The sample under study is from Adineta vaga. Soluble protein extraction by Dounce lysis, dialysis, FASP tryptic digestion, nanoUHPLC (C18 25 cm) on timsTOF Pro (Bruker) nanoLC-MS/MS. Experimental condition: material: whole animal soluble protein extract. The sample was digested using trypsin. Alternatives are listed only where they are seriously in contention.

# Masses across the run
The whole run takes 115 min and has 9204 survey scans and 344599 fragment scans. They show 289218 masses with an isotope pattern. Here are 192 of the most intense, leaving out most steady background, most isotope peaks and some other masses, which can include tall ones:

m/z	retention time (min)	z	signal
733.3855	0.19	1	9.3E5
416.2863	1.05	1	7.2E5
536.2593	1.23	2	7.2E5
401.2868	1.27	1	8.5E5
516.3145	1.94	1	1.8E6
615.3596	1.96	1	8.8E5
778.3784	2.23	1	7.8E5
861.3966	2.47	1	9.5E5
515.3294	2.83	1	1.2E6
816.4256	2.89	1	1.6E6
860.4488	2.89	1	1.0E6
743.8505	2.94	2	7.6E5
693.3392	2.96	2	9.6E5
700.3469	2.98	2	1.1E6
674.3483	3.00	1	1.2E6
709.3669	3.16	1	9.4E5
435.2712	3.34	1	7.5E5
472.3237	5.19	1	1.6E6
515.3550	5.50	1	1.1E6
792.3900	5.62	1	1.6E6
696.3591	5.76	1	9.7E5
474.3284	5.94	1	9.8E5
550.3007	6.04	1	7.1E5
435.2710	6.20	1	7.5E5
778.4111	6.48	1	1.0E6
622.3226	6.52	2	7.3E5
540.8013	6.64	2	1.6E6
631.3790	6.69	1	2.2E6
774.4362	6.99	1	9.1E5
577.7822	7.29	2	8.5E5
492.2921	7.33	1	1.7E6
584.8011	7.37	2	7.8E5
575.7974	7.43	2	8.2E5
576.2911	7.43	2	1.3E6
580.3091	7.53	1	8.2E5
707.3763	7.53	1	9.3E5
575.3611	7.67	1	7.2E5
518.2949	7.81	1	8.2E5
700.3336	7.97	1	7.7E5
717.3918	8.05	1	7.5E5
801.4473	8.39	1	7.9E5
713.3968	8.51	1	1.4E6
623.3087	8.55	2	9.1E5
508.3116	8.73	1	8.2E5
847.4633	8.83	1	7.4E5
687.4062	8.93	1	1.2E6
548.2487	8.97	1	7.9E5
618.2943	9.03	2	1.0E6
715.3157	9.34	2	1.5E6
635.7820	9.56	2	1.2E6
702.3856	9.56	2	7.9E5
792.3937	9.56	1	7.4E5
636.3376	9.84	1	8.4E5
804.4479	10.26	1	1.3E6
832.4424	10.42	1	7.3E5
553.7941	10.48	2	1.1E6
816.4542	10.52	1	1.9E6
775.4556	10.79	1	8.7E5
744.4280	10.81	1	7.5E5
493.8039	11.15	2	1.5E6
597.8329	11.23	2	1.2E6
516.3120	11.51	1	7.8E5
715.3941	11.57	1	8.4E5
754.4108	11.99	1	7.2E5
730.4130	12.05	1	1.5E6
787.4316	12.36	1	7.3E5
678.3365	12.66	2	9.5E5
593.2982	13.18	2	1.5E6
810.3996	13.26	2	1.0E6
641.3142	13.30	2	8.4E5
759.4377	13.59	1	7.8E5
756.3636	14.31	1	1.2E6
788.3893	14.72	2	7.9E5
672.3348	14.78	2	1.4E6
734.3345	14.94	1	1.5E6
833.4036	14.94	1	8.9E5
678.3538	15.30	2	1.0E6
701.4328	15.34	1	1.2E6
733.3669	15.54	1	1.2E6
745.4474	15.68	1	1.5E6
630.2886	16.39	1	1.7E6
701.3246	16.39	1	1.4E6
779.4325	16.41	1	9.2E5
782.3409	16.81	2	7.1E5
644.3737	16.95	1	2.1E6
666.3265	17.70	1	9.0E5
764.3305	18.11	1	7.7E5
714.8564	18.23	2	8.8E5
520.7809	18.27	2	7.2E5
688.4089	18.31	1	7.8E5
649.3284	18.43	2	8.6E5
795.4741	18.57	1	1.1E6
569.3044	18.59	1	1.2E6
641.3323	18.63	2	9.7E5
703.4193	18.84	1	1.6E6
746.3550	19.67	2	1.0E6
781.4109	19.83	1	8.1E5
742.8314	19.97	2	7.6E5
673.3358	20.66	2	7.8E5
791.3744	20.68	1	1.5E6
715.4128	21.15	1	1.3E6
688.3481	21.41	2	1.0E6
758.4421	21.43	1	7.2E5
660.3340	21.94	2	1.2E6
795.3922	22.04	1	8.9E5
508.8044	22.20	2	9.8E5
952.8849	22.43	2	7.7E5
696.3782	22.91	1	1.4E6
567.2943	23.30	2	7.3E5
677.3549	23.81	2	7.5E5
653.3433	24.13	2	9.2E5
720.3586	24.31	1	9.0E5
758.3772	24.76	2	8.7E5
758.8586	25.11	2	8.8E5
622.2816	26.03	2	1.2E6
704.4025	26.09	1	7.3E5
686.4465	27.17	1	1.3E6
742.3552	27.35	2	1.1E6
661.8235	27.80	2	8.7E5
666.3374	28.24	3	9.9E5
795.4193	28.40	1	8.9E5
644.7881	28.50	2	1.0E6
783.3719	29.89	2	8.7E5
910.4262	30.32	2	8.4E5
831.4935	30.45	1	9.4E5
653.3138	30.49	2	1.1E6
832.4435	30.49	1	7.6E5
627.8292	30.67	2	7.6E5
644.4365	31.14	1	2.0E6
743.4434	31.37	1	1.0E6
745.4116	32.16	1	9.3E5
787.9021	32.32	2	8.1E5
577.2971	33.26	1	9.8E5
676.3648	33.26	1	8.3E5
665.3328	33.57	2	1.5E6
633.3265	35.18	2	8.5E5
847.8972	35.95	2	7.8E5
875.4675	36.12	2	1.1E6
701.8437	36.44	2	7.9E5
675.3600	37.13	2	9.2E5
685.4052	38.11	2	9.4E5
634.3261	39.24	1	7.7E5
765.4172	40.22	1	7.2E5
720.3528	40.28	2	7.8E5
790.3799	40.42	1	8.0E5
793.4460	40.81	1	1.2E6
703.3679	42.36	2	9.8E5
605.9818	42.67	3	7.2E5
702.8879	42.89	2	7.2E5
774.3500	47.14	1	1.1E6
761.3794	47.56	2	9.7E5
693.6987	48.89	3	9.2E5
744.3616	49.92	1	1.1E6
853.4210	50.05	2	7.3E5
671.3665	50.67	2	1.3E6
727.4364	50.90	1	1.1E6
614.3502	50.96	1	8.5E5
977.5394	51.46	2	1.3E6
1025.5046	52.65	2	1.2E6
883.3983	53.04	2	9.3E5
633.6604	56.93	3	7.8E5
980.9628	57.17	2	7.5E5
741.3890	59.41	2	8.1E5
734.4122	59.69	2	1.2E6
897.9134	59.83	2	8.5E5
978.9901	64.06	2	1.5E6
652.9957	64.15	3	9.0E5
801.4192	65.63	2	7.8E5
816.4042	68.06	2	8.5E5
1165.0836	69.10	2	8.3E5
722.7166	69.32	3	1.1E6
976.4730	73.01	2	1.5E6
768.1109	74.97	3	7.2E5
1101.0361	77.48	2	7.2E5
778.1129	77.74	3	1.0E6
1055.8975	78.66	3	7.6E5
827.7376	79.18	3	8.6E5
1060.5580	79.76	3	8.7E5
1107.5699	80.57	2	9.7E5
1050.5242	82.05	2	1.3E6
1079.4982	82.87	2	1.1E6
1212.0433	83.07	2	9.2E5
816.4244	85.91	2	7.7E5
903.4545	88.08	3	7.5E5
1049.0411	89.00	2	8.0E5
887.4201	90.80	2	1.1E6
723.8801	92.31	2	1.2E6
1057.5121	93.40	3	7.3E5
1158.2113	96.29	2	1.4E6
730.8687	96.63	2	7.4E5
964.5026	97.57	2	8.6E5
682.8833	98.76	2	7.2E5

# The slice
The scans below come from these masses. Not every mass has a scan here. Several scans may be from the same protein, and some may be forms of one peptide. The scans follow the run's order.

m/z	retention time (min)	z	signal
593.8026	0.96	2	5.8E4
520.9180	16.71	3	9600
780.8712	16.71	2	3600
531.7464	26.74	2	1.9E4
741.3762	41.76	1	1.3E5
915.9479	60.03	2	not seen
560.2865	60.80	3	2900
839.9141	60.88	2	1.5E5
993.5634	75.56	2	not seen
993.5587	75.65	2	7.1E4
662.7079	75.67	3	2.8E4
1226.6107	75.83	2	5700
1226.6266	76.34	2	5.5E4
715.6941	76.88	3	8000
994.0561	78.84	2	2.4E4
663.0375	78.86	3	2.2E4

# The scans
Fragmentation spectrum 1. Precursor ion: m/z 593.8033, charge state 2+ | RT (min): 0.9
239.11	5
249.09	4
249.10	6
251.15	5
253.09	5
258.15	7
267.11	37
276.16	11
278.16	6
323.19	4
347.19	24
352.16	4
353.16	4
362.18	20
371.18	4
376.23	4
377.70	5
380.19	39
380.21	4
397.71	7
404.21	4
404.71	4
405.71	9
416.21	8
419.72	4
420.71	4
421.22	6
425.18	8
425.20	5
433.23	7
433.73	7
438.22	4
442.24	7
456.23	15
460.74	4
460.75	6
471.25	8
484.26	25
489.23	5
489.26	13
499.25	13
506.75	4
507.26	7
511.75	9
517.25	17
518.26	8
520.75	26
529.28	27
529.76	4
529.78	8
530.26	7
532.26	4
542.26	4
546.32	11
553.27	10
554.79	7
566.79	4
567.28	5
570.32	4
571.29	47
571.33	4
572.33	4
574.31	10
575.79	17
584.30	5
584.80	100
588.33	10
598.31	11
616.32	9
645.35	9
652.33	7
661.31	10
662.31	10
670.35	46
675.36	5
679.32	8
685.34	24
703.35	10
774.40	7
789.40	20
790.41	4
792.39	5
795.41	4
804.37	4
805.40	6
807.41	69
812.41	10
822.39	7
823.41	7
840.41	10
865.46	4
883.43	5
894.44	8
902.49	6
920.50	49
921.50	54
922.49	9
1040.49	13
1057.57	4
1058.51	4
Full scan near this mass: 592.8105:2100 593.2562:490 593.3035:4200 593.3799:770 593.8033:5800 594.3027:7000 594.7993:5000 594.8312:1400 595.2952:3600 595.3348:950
Possible peptides: unknown

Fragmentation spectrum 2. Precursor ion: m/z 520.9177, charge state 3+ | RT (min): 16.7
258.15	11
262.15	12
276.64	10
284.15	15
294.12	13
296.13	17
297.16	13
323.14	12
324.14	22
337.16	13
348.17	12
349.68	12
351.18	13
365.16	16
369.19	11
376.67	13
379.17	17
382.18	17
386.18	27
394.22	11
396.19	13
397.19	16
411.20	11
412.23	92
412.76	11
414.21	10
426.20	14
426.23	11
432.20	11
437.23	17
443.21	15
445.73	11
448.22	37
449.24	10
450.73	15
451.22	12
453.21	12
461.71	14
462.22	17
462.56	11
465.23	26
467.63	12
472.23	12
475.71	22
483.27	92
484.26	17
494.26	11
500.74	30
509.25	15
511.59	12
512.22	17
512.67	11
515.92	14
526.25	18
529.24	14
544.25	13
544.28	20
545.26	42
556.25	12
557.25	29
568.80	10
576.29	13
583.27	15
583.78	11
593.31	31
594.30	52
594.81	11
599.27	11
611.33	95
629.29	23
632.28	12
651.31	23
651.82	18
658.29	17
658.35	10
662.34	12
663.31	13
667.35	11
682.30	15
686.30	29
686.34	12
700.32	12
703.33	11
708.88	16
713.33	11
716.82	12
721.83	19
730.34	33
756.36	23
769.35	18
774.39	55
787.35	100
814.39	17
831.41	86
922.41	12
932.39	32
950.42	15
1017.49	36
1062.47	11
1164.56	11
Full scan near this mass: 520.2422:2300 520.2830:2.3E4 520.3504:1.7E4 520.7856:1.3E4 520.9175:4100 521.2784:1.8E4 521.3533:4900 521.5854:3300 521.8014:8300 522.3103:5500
Possible peptides:
* TGTHFWGYQAHGAK, almost certain
From: Alanine--glyoxylate aminotransferase 2, mitochondrial (XAT740_LOCUS4584, A0A813V649, Adineta ricciae)
Assigned peaks: [(258.15, "y3-NH3"), (296.13, "int. GTH"), (337.16, "int. QAH"), (369.19, "a4"), (379.17, "b4-H2O"), (386.18, "int. THF"), (397.19, "b4"), (412.23, "y4"), (443.21, "int. GTHF"), (475.71, "b8 2+"), (483.27, "y5"), (500.74, "y9-NH3 2+"), (509.25, "y9 2+"), (526.25, "b5-H2O"), (544.25, "b5"), (594.30, "y6-NH3"), (611.33, "y6"), (651.31, "y11 2+"), (663.31, "b12-H2O 2+"), (721.83, "y13-NH3 2+"), (730.34, "b6"), (769.35, "b7-H2O"), (774.39, "y7"), (787.35, "b7"), (814.39, "y8-NH3"), (831.41, "y8"), (950.42, "b8"), (1017.49, "y9"), (1164.56, "y10")]

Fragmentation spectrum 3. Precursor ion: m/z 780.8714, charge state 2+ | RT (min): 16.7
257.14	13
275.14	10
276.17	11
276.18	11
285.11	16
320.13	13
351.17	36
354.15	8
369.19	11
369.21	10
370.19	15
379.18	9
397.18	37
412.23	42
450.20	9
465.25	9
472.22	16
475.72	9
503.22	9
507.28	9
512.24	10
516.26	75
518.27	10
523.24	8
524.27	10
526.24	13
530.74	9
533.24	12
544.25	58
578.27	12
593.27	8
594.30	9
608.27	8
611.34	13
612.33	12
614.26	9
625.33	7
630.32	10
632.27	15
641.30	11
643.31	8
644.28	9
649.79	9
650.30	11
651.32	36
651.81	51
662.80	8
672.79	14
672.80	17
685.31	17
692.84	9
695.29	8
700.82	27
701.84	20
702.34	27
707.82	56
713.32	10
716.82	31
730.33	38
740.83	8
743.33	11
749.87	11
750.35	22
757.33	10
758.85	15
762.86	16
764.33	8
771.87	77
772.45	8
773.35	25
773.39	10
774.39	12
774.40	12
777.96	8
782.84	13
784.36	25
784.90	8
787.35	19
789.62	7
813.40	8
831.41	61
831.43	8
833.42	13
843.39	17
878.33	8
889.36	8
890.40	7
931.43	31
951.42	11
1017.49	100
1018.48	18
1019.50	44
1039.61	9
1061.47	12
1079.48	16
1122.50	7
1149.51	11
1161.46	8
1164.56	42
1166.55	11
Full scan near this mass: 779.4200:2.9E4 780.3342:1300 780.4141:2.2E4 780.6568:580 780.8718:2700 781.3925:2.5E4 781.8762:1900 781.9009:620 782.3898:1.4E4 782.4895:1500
The same neutral mass as scan 2, at another charge and at about the same time. Shared peaks include that scan's b8 2+, y4, y6, y7, y8, y9, y10 and y11 2+.
Possible peptides:
* TGTHFWGYQAHGAK, almost certain
From: Alanine--glyoxylate aminotransferase 2, mitochondrial (XAT740_LOCUS4584, A0A813V649, Adineta ricciae)
Assigned peaks: [(369.19, "a4"), (379.18, "b4-H2O"), (397.18, "b4"), (412.23, "y4"), (475.72, "b8 2+"), (516.26, "a5"), (526.24, "b5-H2O"), (530.74, "b9-H2O 2+"), (544.25, "b5"), (594.30, "y6-NH3"), (611.34, "y6"), (651.32, "y11 2+"), (651.81, "y11 2+ 13C"), (692.84, "y12-H2O 2+"), (701.84, "y12 2+"), (702.34, "a6"), (707.82, "b13 2+"), (730.33, "b6"), (771.87, "p-H2O 2+"), (774.39, "y7"), (787.35, "b7"), (831.41, "y8"), (1017.49, "y9"), (1149.51, "b10"), (1164.56, "y10")]

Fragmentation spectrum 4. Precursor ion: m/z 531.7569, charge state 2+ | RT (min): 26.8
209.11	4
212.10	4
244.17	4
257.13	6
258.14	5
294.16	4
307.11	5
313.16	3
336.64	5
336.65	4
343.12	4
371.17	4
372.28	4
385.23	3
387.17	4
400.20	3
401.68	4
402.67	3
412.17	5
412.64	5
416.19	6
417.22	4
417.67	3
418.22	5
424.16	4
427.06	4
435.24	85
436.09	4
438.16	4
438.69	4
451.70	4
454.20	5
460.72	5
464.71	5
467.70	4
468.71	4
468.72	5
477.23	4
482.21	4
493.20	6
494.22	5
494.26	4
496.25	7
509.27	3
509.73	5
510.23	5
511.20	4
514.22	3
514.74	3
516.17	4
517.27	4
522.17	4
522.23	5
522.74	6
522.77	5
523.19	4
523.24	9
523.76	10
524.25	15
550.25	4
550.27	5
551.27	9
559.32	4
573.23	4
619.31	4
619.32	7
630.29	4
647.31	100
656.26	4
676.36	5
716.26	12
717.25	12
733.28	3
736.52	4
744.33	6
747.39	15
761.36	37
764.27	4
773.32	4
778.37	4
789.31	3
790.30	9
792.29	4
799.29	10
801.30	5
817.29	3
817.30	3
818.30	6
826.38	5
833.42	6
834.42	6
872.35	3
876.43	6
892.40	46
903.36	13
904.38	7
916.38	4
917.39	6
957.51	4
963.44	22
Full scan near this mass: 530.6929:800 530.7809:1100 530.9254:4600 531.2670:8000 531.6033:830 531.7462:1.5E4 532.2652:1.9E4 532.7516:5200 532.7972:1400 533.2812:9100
Possible peptides:
* VAMNPDPYR, almost certain
From: Alanine--glyoxylate aminotransferase 2, mitochondrial (XAT740_LOCUS4584, A0A813V649, Adineta ricciae)
Assigned peaks: [(212.10, "int. NP"), (416.19, "b4"), (435.24, "y3"), (482.21, "y8 2+"), (523.24, "p-NH3 2+"), (550.27, "y4"), (630.29, "y5-NH3"), (647.31, "y5"), (744.33, "y6-NH3"), (761.36, "y6"), (892.40, "y7"), (963.44, "y8")]

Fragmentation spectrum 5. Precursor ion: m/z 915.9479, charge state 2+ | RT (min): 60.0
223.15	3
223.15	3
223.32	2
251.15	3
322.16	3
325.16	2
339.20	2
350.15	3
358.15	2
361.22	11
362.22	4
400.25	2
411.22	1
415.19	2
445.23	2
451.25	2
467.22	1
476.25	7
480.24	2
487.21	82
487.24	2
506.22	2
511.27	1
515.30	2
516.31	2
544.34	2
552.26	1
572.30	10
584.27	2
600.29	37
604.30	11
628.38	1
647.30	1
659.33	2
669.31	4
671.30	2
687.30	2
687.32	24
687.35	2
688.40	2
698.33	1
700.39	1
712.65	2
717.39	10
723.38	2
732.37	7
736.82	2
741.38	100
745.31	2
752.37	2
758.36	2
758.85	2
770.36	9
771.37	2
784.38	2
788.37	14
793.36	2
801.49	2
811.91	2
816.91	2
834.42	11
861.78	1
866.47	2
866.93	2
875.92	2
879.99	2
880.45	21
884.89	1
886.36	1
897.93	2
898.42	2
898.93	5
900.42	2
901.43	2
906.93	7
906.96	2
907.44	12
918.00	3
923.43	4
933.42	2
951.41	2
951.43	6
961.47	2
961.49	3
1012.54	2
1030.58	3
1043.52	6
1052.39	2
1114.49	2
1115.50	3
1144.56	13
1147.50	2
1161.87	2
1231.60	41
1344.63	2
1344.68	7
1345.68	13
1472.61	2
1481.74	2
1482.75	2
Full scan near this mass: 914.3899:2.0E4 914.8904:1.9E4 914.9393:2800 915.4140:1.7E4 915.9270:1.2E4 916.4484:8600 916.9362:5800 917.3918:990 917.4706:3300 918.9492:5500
Possible peptides: not identified

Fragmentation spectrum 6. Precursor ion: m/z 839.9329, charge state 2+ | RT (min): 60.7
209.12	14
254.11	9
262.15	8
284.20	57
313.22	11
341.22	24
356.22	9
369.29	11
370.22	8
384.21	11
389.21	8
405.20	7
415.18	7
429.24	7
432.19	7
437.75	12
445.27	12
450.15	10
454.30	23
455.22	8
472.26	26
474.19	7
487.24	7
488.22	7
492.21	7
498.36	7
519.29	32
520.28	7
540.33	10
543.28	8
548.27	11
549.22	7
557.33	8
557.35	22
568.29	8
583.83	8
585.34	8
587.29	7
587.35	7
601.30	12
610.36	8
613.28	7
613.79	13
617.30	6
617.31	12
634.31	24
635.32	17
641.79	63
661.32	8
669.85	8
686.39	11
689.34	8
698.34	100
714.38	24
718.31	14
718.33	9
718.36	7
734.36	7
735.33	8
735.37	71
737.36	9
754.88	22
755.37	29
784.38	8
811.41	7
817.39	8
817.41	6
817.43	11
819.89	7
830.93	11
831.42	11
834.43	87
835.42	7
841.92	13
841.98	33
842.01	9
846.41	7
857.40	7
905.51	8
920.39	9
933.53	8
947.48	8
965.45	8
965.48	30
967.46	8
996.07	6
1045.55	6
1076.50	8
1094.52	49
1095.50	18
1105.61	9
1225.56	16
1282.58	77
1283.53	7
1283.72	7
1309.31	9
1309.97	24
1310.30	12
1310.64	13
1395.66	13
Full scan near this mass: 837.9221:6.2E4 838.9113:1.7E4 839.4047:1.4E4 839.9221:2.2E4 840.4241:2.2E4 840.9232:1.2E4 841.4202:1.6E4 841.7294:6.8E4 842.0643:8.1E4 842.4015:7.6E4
Possible peptides:
* GLLIGMEMVTDKESR, almost certain
From: a variant or close relative of Alanine--glyoxylate aminotransferase 2, mitochondrial (XAT740_LOCUS4584, A0A813V649, Adineta ricciae)
Assigned peaks: [(262.15, "y2"), (284.20, "b3"), (454.30, "b5"), (519.29, "y4"), (557.35, "a6"), (585.34, "b6"), (613.28, "y10 2+"), (617.30, "y5-NH3"), (634.31, "y5"), (641.79, "y11 2+"), (689.34, "y12-H2O 2+"), (698.34, "y12 2+"), (714.38, "b7"), (718.33, "y6-NH3"), (735.37, "y6"), (754.88, "y13 2+"), (755.37, "y13 2+ 13C"), (811.41, "y14 2+"), (817.41, "y7-NH3"), (830.93, "p-H2O 2+"), (831.42, "p-NH3 2+"), (834.43, "y7"), (965.48, "y8"), (1045.55, "b10"), (1076.50, "y9-H2O"), (1094.52, "y9"), (1225.56, "y10"), (1282.58, "y11"), (1395.66, "y12")]

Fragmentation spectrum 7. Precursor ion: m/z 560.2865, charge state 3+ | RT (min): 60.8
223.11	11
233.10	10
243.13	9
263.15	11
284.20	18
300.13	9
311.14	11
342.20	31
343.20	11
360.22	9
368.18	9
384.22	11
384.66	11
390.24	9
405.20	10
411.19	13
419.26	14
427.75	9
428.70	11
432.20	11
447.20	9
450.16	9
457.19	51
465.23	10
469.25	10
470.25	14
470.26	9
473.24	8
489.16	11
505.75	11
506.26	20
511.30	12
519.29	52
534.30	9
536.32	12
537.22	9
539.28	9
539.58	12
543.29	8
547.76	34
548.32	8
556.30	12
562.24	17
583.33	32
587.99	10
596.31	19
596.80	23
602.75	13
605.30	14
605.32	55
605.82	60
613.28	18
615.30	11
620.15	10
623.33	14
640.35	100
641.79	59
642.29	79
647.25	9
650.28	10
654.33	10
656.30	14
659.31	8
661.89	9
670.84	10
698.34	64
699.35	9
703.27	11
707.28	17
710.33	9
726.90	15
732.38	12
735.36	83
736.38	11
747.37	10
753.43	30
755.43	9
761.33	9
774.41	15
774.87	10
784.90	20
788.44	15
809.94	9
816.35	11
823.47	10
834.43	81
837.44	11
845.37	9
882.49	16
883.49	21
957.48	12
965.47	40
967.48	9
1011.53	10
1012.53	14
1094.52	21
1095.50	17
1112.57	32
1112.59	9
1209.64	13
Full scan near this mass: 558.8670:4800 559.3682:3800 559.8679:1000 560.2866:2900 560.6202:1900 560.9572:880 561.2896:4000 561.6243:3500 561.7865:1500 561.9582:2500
The same neutral mass as scan 6, at another charge and at about the same time. Recurring here: scan 6's y4, y6, y7, y8, y9, y10 2+, y11 2+ and y12 2+.
Possible peptides:
* GLLIGMEMVTDKESR, almost certain
From: a variant or close relative of Alanine--glyoxylate aminotransferase 2, mitochondrial (XAT740_LOCUS4584, A0A813V649, Adineta ricciae)
Assigned peaks: [(284.20, "b3"), (368.18, "y6 2+"), (519.29, "y4"), (547.76, "y9 2+"), (613.28, "y10 2+"), (641.79, "y11 2+"), (642.29, "y11 2+ 13C"), (698.34, "y12 2+"), (735.36, "y6"), (834.43, "y7"), (965.47, "y8"), (1094.52, "y9")]

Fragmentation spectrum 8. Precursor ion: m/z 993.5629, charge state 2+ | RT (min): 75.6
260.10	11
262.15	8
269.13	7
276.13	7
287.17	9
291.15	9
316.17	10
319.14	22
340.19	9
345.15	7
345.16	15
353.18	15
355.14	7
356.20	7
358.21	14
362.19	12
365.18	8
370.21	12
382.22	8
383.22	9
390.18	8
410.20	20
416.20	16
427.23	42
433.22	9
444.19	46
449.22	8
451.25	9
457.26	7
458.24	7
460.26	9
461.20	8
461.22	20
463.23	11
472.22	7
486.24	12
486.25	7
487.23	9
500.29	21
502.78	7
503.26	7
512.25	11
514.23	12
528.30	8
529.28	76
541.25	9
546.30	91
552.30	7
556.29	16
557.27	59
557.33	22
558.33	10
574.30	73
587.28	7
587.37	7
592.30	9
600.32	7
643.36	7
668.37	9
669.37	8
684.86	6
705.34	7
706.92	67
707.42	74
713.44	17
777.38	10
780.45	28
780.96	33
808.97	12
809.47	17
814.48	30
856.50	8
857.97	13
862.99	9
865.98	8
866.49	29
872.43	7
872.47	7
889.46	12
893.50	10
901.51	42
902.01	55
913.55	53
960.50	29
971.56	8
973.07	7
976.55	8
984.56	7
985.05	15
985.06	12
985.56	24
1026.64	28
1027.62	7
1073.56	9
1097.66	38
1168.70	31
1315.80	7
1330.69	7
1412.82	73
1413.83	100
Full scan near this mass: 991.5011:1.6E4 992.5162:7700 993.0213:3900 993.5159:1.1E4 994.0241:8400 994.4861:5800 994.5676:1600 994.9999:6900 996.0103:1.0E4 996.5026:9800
Possible peptides:
* AIANGFPFAAIVTRPEIAK, almost certain
From: Alanine--glyoxylate aminotransferase 2, mitochondrial (XAT740_LOCUS4584, A0A813V649, Adineta ricciae)
Assigned peaks: [(316.17, "int. PFA"), (319.14, "int. NGF"), (340.19, "int. PEI"), (353.18, "b4-NH3"), (370.21, "b4"), (390.18, "int. ANGF"), (410.20, "b5-NH3"), (416.20, "int. NGFP"), (427.23, "b5"), (500.29, "int. PFAAI"), (546.30, "a6"), (556.29, "b6-H2O"), (557.27, "b6-NH3"), (557.33, "y5"), (574.30, "b6"), (706.92, "y13 2+"), (707.42, "y13 2+ 13C"), (713.44, "y6"), (780.45, "y14 2+"), (780.96, "y14 2+ 13C"), (808.97, "y15 2+"), (809.47, "y15 2+ 13C"), (814.48, "y7"), (865.98, "y16 2+"), (872.43, "b9-NH3"), (889.46, "b9"), (901.51, "y17 2+"), (902.01, "y17 2+ 13C"), (913.55, "y8"), (960.50, "b10"), (984.56, "p-H2O 2+"), (985.05, "p-NH3 2+"), (985.06, "p-H2O 2+ 13C"), (985.56, "p-H2O 2+ 13C2"), (1026.64, "y9"), (1073.56, "b11"), (1097.66, "y10"), (1168.70, "y11"), (1315.80, "y12"), (1412.82, "y13"), (1413.83, "y13 13C")]

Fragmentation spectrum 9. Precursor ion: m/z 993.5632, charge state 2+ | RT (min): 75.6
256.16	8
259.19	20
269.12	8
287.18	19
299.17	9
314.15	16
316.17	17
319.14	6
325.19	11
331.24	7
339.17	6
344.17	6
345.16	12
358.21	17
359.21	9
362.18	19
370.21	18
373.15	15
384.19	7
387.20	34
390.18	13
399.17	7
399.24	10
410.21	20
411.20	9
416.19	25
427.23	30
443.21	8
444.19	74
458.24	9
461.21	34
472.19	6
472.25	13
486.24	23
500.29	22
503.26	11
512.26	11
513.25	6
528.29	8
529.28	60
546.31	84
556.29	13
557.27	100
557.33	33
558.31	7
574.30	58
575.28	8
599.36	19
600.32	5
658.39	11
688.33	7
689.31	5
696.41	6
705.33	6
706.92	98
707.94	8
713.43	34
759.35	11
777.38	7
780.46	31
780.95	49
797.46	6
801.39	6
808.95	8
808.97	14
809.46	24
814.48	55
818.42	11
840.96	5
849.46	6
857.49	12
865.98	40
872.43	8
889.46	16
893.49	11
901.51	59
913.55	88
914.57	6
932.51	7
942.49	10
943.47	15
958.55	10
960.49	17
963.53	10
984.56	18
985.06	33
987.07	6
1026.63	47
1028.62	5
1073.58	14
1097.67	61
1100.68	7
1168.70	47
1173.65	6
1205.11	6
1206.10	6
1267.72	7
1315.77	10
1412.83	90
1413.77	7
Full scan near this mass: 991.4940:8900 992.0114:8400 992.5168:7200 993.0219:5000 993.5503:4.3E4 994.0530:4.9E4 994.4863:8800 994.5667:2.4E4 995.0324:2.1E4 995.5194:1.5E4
Same precursor as scan 8 and at about the same time. The peaks in common include scan 8's y11, y12, y13, y13 2+, y14 2+, y15 2+, y16 2+ and y17 2+.
Possible peptides:
* AIANGFPFAAIVTRPEIAK, almost certain
From: Alanine--glyoxylate aminotransferase 2, mitochondrial (XAT740_LOCUS4584, A0A813V649, Adineta ricciae)
Assigned peaks: [(256.16, "b3"), (299.17, "int. IAN"), (316.17, "int. PFA"), (319.14, "int. NGF"), (331.24, "y3"), (370.21, "b4"), (387.20, "int. PFAA"), (390.18, "int. ANGF"), (399.24, "a5"), (410.21, "b5-NH3"), (416.19, "int. NGFP"), (427.23, "b5"), (500.29, "int. PFAAI"), (546.31, "a6"), (556.29, "b6-H2O"), (557.27, "b6-NH3"), (557.33, "y5"), (574.30, "b6"), (599.36, "int. PFAAIV"), (658.39, "y12 2+"), (696.41, "y6-NH3"), (706.92, "y13 2+"), (713.43, "y6"), (780.46, "y14 2+"), (780.95, "y14 2+ 13C"), (797.46, "y7-NH3"), (801.39, "b8-NH3"), (808.97, "y15 2+"), (814.48, "y7"), (818.42, "b8"), (865.98, "y16 2+"), (872.43, "b9-NH3"), (889.46, "b9"), (901.51, "y17 2+"), (913.55, "y8"), (942.49, "b10-H2O"), (943.47, "b10-NH3"), (960.49, "b10"), (984.56, "p-H2O 2+"), (985.06, "p-NH3 2+"), (1026.63, "y9"), (1073.58, "b11"), (1097.67, "y10"), (1168.70, "y11"), (1315.77, "y12"), (1412.83, "y13")]

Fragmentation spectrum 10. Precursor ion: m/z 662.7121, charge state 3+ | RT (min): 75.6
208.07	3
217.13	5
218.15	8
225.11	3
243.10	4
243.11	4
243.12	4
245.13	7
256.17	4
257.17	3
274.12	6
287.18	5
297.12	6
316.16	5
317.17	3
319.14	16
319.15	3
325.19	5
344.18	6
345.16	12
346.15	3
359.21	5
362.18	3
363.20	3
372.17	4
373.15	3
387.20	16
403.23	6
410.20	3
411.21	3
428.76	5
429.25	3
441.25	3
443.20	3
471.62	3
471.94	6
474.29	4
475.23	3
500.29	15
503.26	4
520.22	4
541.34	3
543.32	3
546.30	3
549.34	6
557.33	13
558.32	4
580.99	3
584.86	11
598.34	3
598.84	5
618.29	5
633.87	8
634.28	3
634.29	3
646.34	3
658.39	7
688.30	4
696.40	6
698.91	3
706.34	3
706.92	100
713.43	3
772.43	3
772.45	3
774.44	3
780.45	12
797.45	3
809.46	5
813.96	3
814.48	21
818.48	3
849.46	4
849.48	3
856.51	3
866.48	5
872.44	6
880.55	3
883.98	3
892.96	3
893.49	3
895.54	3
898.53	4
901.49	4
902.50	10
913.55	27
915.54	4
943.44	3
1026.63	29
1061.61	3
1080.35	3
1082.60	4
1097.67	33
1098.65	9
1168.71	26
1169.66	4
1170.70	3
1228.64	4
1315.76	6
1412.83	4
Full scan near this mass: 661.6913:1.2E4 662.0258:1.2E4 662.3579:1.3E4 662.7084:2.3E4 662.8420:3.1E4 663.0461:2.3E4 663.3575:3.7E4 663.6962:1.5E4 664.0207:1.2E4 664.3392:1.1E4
Same neutral mass as scan 9, at another charge and at about the same time. Recurring here: that scan's y10, y11, y12, y12 2+, y13, y13 2+, y14 2+ and y17 2+.
Possible peptides:
* AIANGFPFAAIVTRPEIAK, almost certain
From: Alanine--glyoxylate aminotransferase 2, mitochondrial (XAT740_LOCUS4584, A0A813V649, Adineta ricciae)
Assigned peaks: [(217.13, "int. FP-CO"), (218.15, "y2"), (243.11, "int. ANG"), (245.13, "int. FP"), (256.17, "b3"), (319.14, "int. NGF"), (387.20, "int. PFAA"), (403.23, "int. FAAI"), (410.20, "b5-NH3"), (500.29, "int. PFAAI"), (549.34, "y10 2+"), (557.33, "y5"), (584.86, "y11 2+"), (658.39, "y12 2+"), (696.40, "y6-NH3"), (706.92, "y13 2+"), (713.43, "y6"), (780.45, "y14 2+"), (797.45, "y7-NH3"), (814.48, "y7"), (872.44, "b9-NH3"), (895.54, "y8-H2O"), (901.49, "y17 2+"), (913.55, "y8"), (1026.63, "y9"), (1097.67, "y10"), (1168.71, "y11"), (1315.76, "y12"), (1412.83, "y13")]

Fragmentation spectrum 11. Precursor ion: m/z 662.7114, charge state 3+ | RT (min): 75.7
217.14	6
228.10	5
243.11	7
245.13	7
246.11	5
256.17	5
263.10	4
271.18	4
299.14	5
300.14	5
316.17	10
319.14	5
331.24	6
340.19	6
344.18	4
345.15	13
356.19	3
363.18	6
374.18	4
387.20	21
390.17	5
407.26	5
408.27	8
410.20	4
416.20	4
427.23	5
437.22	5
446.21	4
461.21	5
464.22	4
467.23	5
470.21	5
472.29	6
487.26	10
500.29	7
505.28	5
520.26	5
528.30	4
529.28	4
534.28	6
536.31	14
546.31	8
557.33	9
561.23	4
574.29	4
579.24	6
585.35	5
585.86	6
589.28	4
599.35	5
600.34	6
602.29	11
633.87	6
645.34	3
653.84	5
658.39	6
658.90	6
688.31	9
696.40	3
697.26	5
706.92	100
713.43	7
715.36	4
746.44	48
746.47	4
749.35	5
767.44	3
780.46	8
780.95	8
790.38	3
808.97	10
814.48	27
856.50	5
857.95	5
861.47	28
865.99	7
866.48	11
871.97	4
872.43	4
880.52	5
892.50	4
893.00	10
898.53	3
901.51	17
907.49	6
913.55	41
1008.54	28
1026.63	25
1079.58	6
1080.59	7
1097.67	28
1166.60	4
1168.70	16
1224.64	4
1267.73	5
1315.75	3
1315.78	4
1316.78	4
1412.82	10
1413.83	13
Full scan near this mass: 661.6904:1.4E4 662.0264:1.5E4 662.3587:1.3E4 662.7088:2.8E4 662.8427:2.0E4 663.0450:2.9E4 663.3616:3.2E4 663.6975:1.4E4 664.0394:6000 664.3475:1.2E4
The same neutral mass as scan 9, at another charge and at about the same time. The peaks in common include scan 9's y12, y12 2+, y13, y13 2+, y14 2+, y15 2+, y16 2+ and y17 2+.
Possible peptides:
* AIANGFPFAAIVTRPEIAK, almost certain
From: Alanine--glyoxylate aminotransferase 2, mitochondrial (XAT740_LOCUS4584, A0A813V649, Adineta ricciae)
Assigned peaks: [(243.11, "int. ANG"), (245.13, "int. FP"), (256.17, "b3"), (316.17, "int. PFA"), (319.14, "int. NGF"), (331.24, "y3"), (340.19, "int. PEI"), (356.19, "int. IANG"), (387.20, "int. PFAA"), (410.20, "b5-NH3"), (427.23, "b5"), (546.31, "a6"), (557.33, "y5"), (574.29, "b6"), (599.35, "int. PFAAIV"), (658.39, "y12 2+"), (658.90, "y12 2+ 13C"), (696.40, "y6-NH3"), (706.92, "y13 2+"), (713.43, "y6"), (780.46, "y14 2+"), (780.95, "y14 2+ 13C"), (808.97, "y15 2+"), (814.48, "y7"), (865.99, "y16 2+"), (872.43, "b9-NH3"), (892.50, "y17-H2O 2+"), (893.00, "y17-NH3 2+"), (901.51, "y17 2+"), (913.55, "y8"), (1026.63, "y9"), (1097.67, "y10"), (1168.70, "y11"), (1315.78, "y12"), (1316.78, "y12 13C"), (1412.82, "y13"), (1413.83, "y13 13C")]
Further peaks fit a co-eluting peptide: TGSAFDPIEFIK [z=2] - y3 407.26, b5 464.22, y4 536.31, b6 579.24, y6 746.44, y7 861.47, y8 1008.54, y9 1079.58, y10 1166.60

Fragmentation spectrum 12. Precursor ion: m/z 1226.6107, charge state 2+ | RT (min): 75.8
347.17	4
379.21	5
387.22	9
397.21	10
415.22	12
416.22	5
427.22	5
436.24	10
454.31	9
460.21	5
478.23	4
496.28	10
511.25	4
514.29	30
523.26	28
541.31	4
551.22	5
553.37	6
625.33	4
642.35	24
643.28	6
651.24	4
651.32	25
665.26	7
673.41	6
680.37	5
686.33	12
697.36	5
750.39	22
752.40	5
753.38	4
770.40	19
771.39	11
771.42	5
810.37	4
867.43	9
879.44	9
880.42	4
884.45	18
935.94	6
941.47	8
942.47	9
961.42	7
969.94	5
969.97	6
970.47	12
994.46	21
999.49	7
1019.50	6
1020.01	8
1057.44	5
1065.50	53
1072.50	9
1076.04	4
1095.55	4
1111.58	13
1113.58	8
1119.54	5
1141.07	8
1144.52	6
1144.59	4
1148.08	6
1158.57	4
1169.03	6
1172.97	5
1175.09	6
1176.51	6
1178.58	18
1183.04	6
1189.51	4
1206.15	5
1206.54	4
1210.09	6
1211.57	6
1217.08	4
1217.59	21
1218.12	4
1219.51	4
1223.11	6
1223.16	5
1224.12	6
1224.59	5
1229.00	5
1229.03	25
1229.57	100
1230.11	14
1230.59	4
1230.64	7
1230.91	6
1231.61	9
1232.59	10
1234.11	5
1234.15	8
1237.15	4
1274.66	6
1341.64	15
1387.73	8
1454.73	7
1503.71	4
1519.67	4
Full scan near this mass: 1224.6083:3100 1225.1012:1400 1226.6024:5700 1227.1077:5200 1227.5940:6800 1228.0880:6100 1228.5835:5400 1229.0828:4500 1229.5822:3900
Possible peptides: none found

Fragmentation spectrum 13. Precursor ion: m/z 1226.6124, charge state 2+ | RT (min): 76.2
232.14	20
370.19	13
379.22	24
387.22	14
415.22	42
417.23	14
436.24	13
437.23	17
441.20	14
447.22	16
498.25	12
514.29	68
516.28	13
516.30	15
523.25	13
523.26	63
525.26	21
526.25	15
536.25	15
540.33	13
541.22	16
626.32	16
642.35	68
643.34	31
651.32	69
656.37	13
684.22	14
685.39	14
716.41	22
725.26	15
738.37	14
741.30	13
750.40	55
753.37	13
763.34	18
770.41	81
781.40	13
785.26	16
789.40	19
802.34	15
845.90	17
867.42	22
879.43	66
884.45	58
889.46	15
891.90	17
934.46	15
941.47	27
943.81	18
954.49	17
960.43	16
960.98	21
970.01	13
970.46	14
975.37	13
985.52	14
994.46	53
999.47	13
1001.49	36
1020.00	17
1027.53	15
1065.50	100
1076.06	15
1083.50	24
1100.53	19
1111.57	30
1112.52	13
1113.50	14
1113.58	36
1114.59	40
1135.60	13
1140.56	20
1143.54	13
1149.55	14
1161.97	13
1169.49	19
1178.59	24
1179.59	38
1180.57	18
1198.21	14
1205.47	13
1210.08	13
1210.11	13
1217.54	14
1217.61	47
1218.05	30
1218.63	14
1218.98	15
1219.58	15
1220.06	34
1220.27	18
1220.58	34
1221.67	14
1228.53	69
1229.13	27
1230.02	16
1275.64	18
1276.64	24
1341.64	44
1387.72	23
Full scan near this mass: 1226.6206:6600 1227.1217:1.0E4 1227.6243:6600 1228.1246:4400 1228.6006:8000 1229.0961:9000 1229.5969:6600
Possible peptides: not identified

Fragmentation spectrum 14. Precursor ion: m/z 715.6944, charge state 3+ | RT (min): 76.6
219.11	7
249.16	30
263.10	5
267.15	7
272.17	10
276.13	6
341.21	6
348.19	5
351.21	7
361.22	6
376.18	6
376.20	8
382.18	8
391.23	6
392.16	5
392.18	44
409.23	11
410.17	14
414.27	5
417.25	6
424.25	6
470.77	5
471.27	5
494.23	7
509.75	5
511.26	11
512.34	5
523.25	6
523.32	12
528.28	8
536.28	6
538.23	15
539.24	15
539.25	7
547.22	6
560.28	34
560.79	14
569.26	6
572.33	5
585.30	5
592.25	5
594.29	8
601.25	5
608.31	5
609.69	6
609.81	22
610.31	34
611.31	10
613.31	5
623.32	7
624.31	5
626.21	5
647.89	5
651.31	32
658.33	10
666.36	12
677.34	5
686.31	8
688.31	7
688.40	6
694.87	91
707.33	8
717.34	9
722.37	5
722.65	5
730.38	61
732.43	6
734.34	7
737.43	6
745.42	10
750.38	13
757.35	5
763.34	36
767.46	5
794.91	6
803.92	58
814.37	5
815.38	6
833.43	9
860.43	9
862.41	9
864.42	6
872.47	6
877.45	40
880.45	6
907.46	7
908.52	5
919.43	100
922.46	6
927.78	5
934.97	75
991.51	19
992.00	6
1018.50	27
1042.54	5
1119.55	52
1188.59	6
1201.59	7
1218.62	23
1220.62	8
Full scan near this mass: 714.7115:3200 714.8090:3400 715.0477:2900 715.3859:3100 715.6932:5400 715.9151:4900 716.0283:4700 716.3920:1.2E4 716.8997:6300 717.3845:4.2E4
Possible peptides: unidentified

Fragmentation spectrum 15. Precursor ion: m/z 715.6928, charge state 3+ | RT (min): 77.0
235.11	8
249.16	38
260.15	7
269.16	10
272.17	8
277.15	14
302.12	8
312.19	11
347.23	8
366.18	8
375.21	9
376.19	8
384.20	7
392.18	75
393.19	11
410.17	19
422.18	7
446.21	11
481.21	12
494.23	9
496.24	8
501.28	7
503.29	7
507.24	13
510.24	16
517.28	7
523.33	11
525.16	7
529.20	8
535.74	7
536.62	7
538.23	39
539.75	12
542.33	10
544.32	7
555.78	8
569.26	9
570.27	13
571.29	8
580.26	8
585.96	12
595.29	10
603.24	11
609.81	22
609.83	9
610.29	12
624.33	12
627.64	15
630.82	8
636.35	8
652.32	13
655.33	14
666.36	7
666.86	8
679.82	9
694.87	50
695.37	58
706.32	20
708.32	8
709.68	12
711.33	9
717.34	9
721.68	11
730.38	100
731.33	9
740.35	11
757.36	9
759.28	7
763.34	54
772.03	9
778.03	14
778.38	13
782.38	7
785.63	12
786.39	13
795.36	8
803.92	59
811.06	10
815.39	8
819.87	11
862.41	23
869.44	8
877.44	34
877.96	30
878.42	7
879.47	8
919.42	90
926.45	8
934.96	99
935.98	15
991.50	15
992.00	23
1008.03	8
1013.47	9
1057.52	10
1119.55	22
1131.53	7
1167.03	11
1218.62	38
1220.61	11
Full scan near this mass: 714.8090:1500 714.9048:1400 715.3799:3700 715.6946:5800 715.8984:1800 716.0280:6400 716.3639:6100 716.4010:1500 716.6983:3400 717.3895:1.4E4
Possible peptides: not identified

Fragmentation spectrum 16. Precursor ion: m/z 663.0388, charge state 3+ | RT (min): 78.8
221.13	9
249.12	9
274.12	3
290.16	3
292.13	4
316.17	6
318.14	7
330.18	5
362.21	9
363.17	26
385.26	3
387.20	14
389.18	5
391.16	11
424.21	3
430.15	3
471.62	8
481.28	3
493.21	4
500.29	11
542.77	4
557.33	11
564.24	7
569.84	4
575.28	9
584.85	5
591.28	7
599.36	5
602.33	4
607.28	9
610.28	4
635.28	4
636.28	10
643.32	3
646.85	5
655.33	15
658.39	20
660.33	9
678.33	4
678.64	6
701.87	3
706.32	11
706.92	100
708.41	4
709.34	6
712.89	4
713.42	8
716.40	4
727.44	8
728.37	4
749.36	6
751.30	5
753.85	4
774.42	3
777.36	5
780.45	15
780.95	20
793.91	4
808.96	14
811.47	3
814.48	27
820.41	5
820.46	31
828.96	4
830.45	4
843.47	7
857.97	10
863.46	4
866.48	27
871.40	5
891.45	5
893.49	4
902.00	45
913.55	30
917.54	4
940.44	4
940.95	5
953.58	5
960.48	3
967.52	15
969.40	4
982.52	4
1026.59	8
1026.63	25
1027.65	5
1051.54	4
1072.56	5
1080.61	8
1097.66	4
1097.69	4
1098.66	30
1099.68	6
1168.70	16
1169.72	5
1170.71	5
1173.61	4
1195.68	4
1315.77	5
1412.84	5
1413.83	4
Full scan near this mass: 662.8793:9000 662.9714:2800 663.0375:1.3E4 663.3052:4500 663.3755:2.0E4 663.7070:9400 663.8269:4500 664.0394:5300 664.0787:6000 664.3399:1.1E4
Relative to scan 10, this peptide measures about 0.98 Da heavier. Recurring here: scan 10's y10, y11, y11 2+, y12, y12 2+, y13, y13 2+ and y14 2+. Shifted by that mass, divided by the ion's charge: that scan's y17 2+ to 902.00.
Possible peptides:
* AIAN[Deamidated]GFPFAAIVTRPEIAK, almost certain
From: Alanine--glyoxylate aminotransferase 2, mitochondrial (XAT740_LOCUS4584, A0A813V649, Adineta ricciae)
Assigned peaks: [(387.20, "int. PFAA"), (391.16, "int. AN[Deamidated]GF"), (500.29, "int. PFAAI"), (557.33, "y5"), (575.28, "b6"), (584.85, "y11 2+"), (658.39, "y12 2+"), (706.92, "y13 2+"), (713.42, "y6"), (780.45, "y14 2+"), (780.95, "y14 2+ 13C"), (808.96, "y15 2+"), (814.48, "y7"), (857.97, "y16-NH3 2+"), (866.48, "y16 2+"), (902.00, "y17 2+"), (913.55, "y8"), (1026.63, "y9"), (1097.66, "y10"), (1168.70, "y11"), (1315.77, "y12"), (1412.84, "y13")]

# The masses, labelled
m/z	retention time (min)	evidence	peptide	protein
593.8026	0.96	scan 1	unknown	-
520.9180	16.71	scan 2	TGTHFWGYQAHGAK	Alanine--glyoxylate aminotransferase 2, mitochondrial (A0A813V649)
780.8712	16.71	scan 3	TGTHFWGYQAHGAK	Alanine--glyoxylate aminotransferase 2, mitochondrial (A0A813V649)
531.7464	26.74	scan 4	VAMNPDPYR	Alanine--glyoxylate aminotransferase 2, mitochondrial (A0A813V649)
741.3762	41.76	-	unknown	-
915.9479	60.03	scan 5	unknown	-
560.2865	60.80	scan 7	GLLIGMEMVTDKESR	a variant or close relative of Alanine--glyoxylate aminotransferase 2, mitochondrial (A0A813V649)
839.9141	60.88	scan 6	GLLIGMEMVTDKESR	a variant or close relative of Alanine--glyoxylate aminotransferase 2, mitochondrial (A0A813V649)
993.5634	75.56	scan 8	AIANGFPFAAIVTRPEIAK	Alanine--glyoxylate aminotransferase 2, mitochondrial (A0A813V649)
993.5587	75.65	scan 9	AIANGFPFAAIVTRPEIAK	Alanine--glyoxylate aminotransferase 2, mitochondrial (A0A813V649)
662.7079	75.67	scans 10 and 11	AIANGFPFAAIVTRPEIAK	Alanine--glyoxylate aminotransferase 2, mitochondrial (A0A813V649)
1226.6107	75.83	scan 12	unknown	-
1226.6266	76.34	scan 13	unknown	-
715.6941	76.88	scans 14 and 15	unknown	-
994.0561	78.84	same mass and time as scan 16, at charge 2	AIAN[Deamidated]GFPFAAIVTRPEIAK	Alanine--glyoxylate aminotransferase 2, mitochondrial (A0A813V649)
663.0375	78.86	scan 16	AIAN[Deamidated]GFPFAAIVTRPEIAK	Alanine--glyoxylate aminotransferase 2, mitochondrial (A0A813V649)

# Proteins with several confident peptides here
- Scans 2, 3, 4, 6, 7, 8, 9, 10, 11 and 16: 4 peptides of Alanine--glyoxylate aminotransferase 2, mitochondrial (XAT740_LOCUS4584, A0A813V649, Adineta ricciae) or of its close relatives.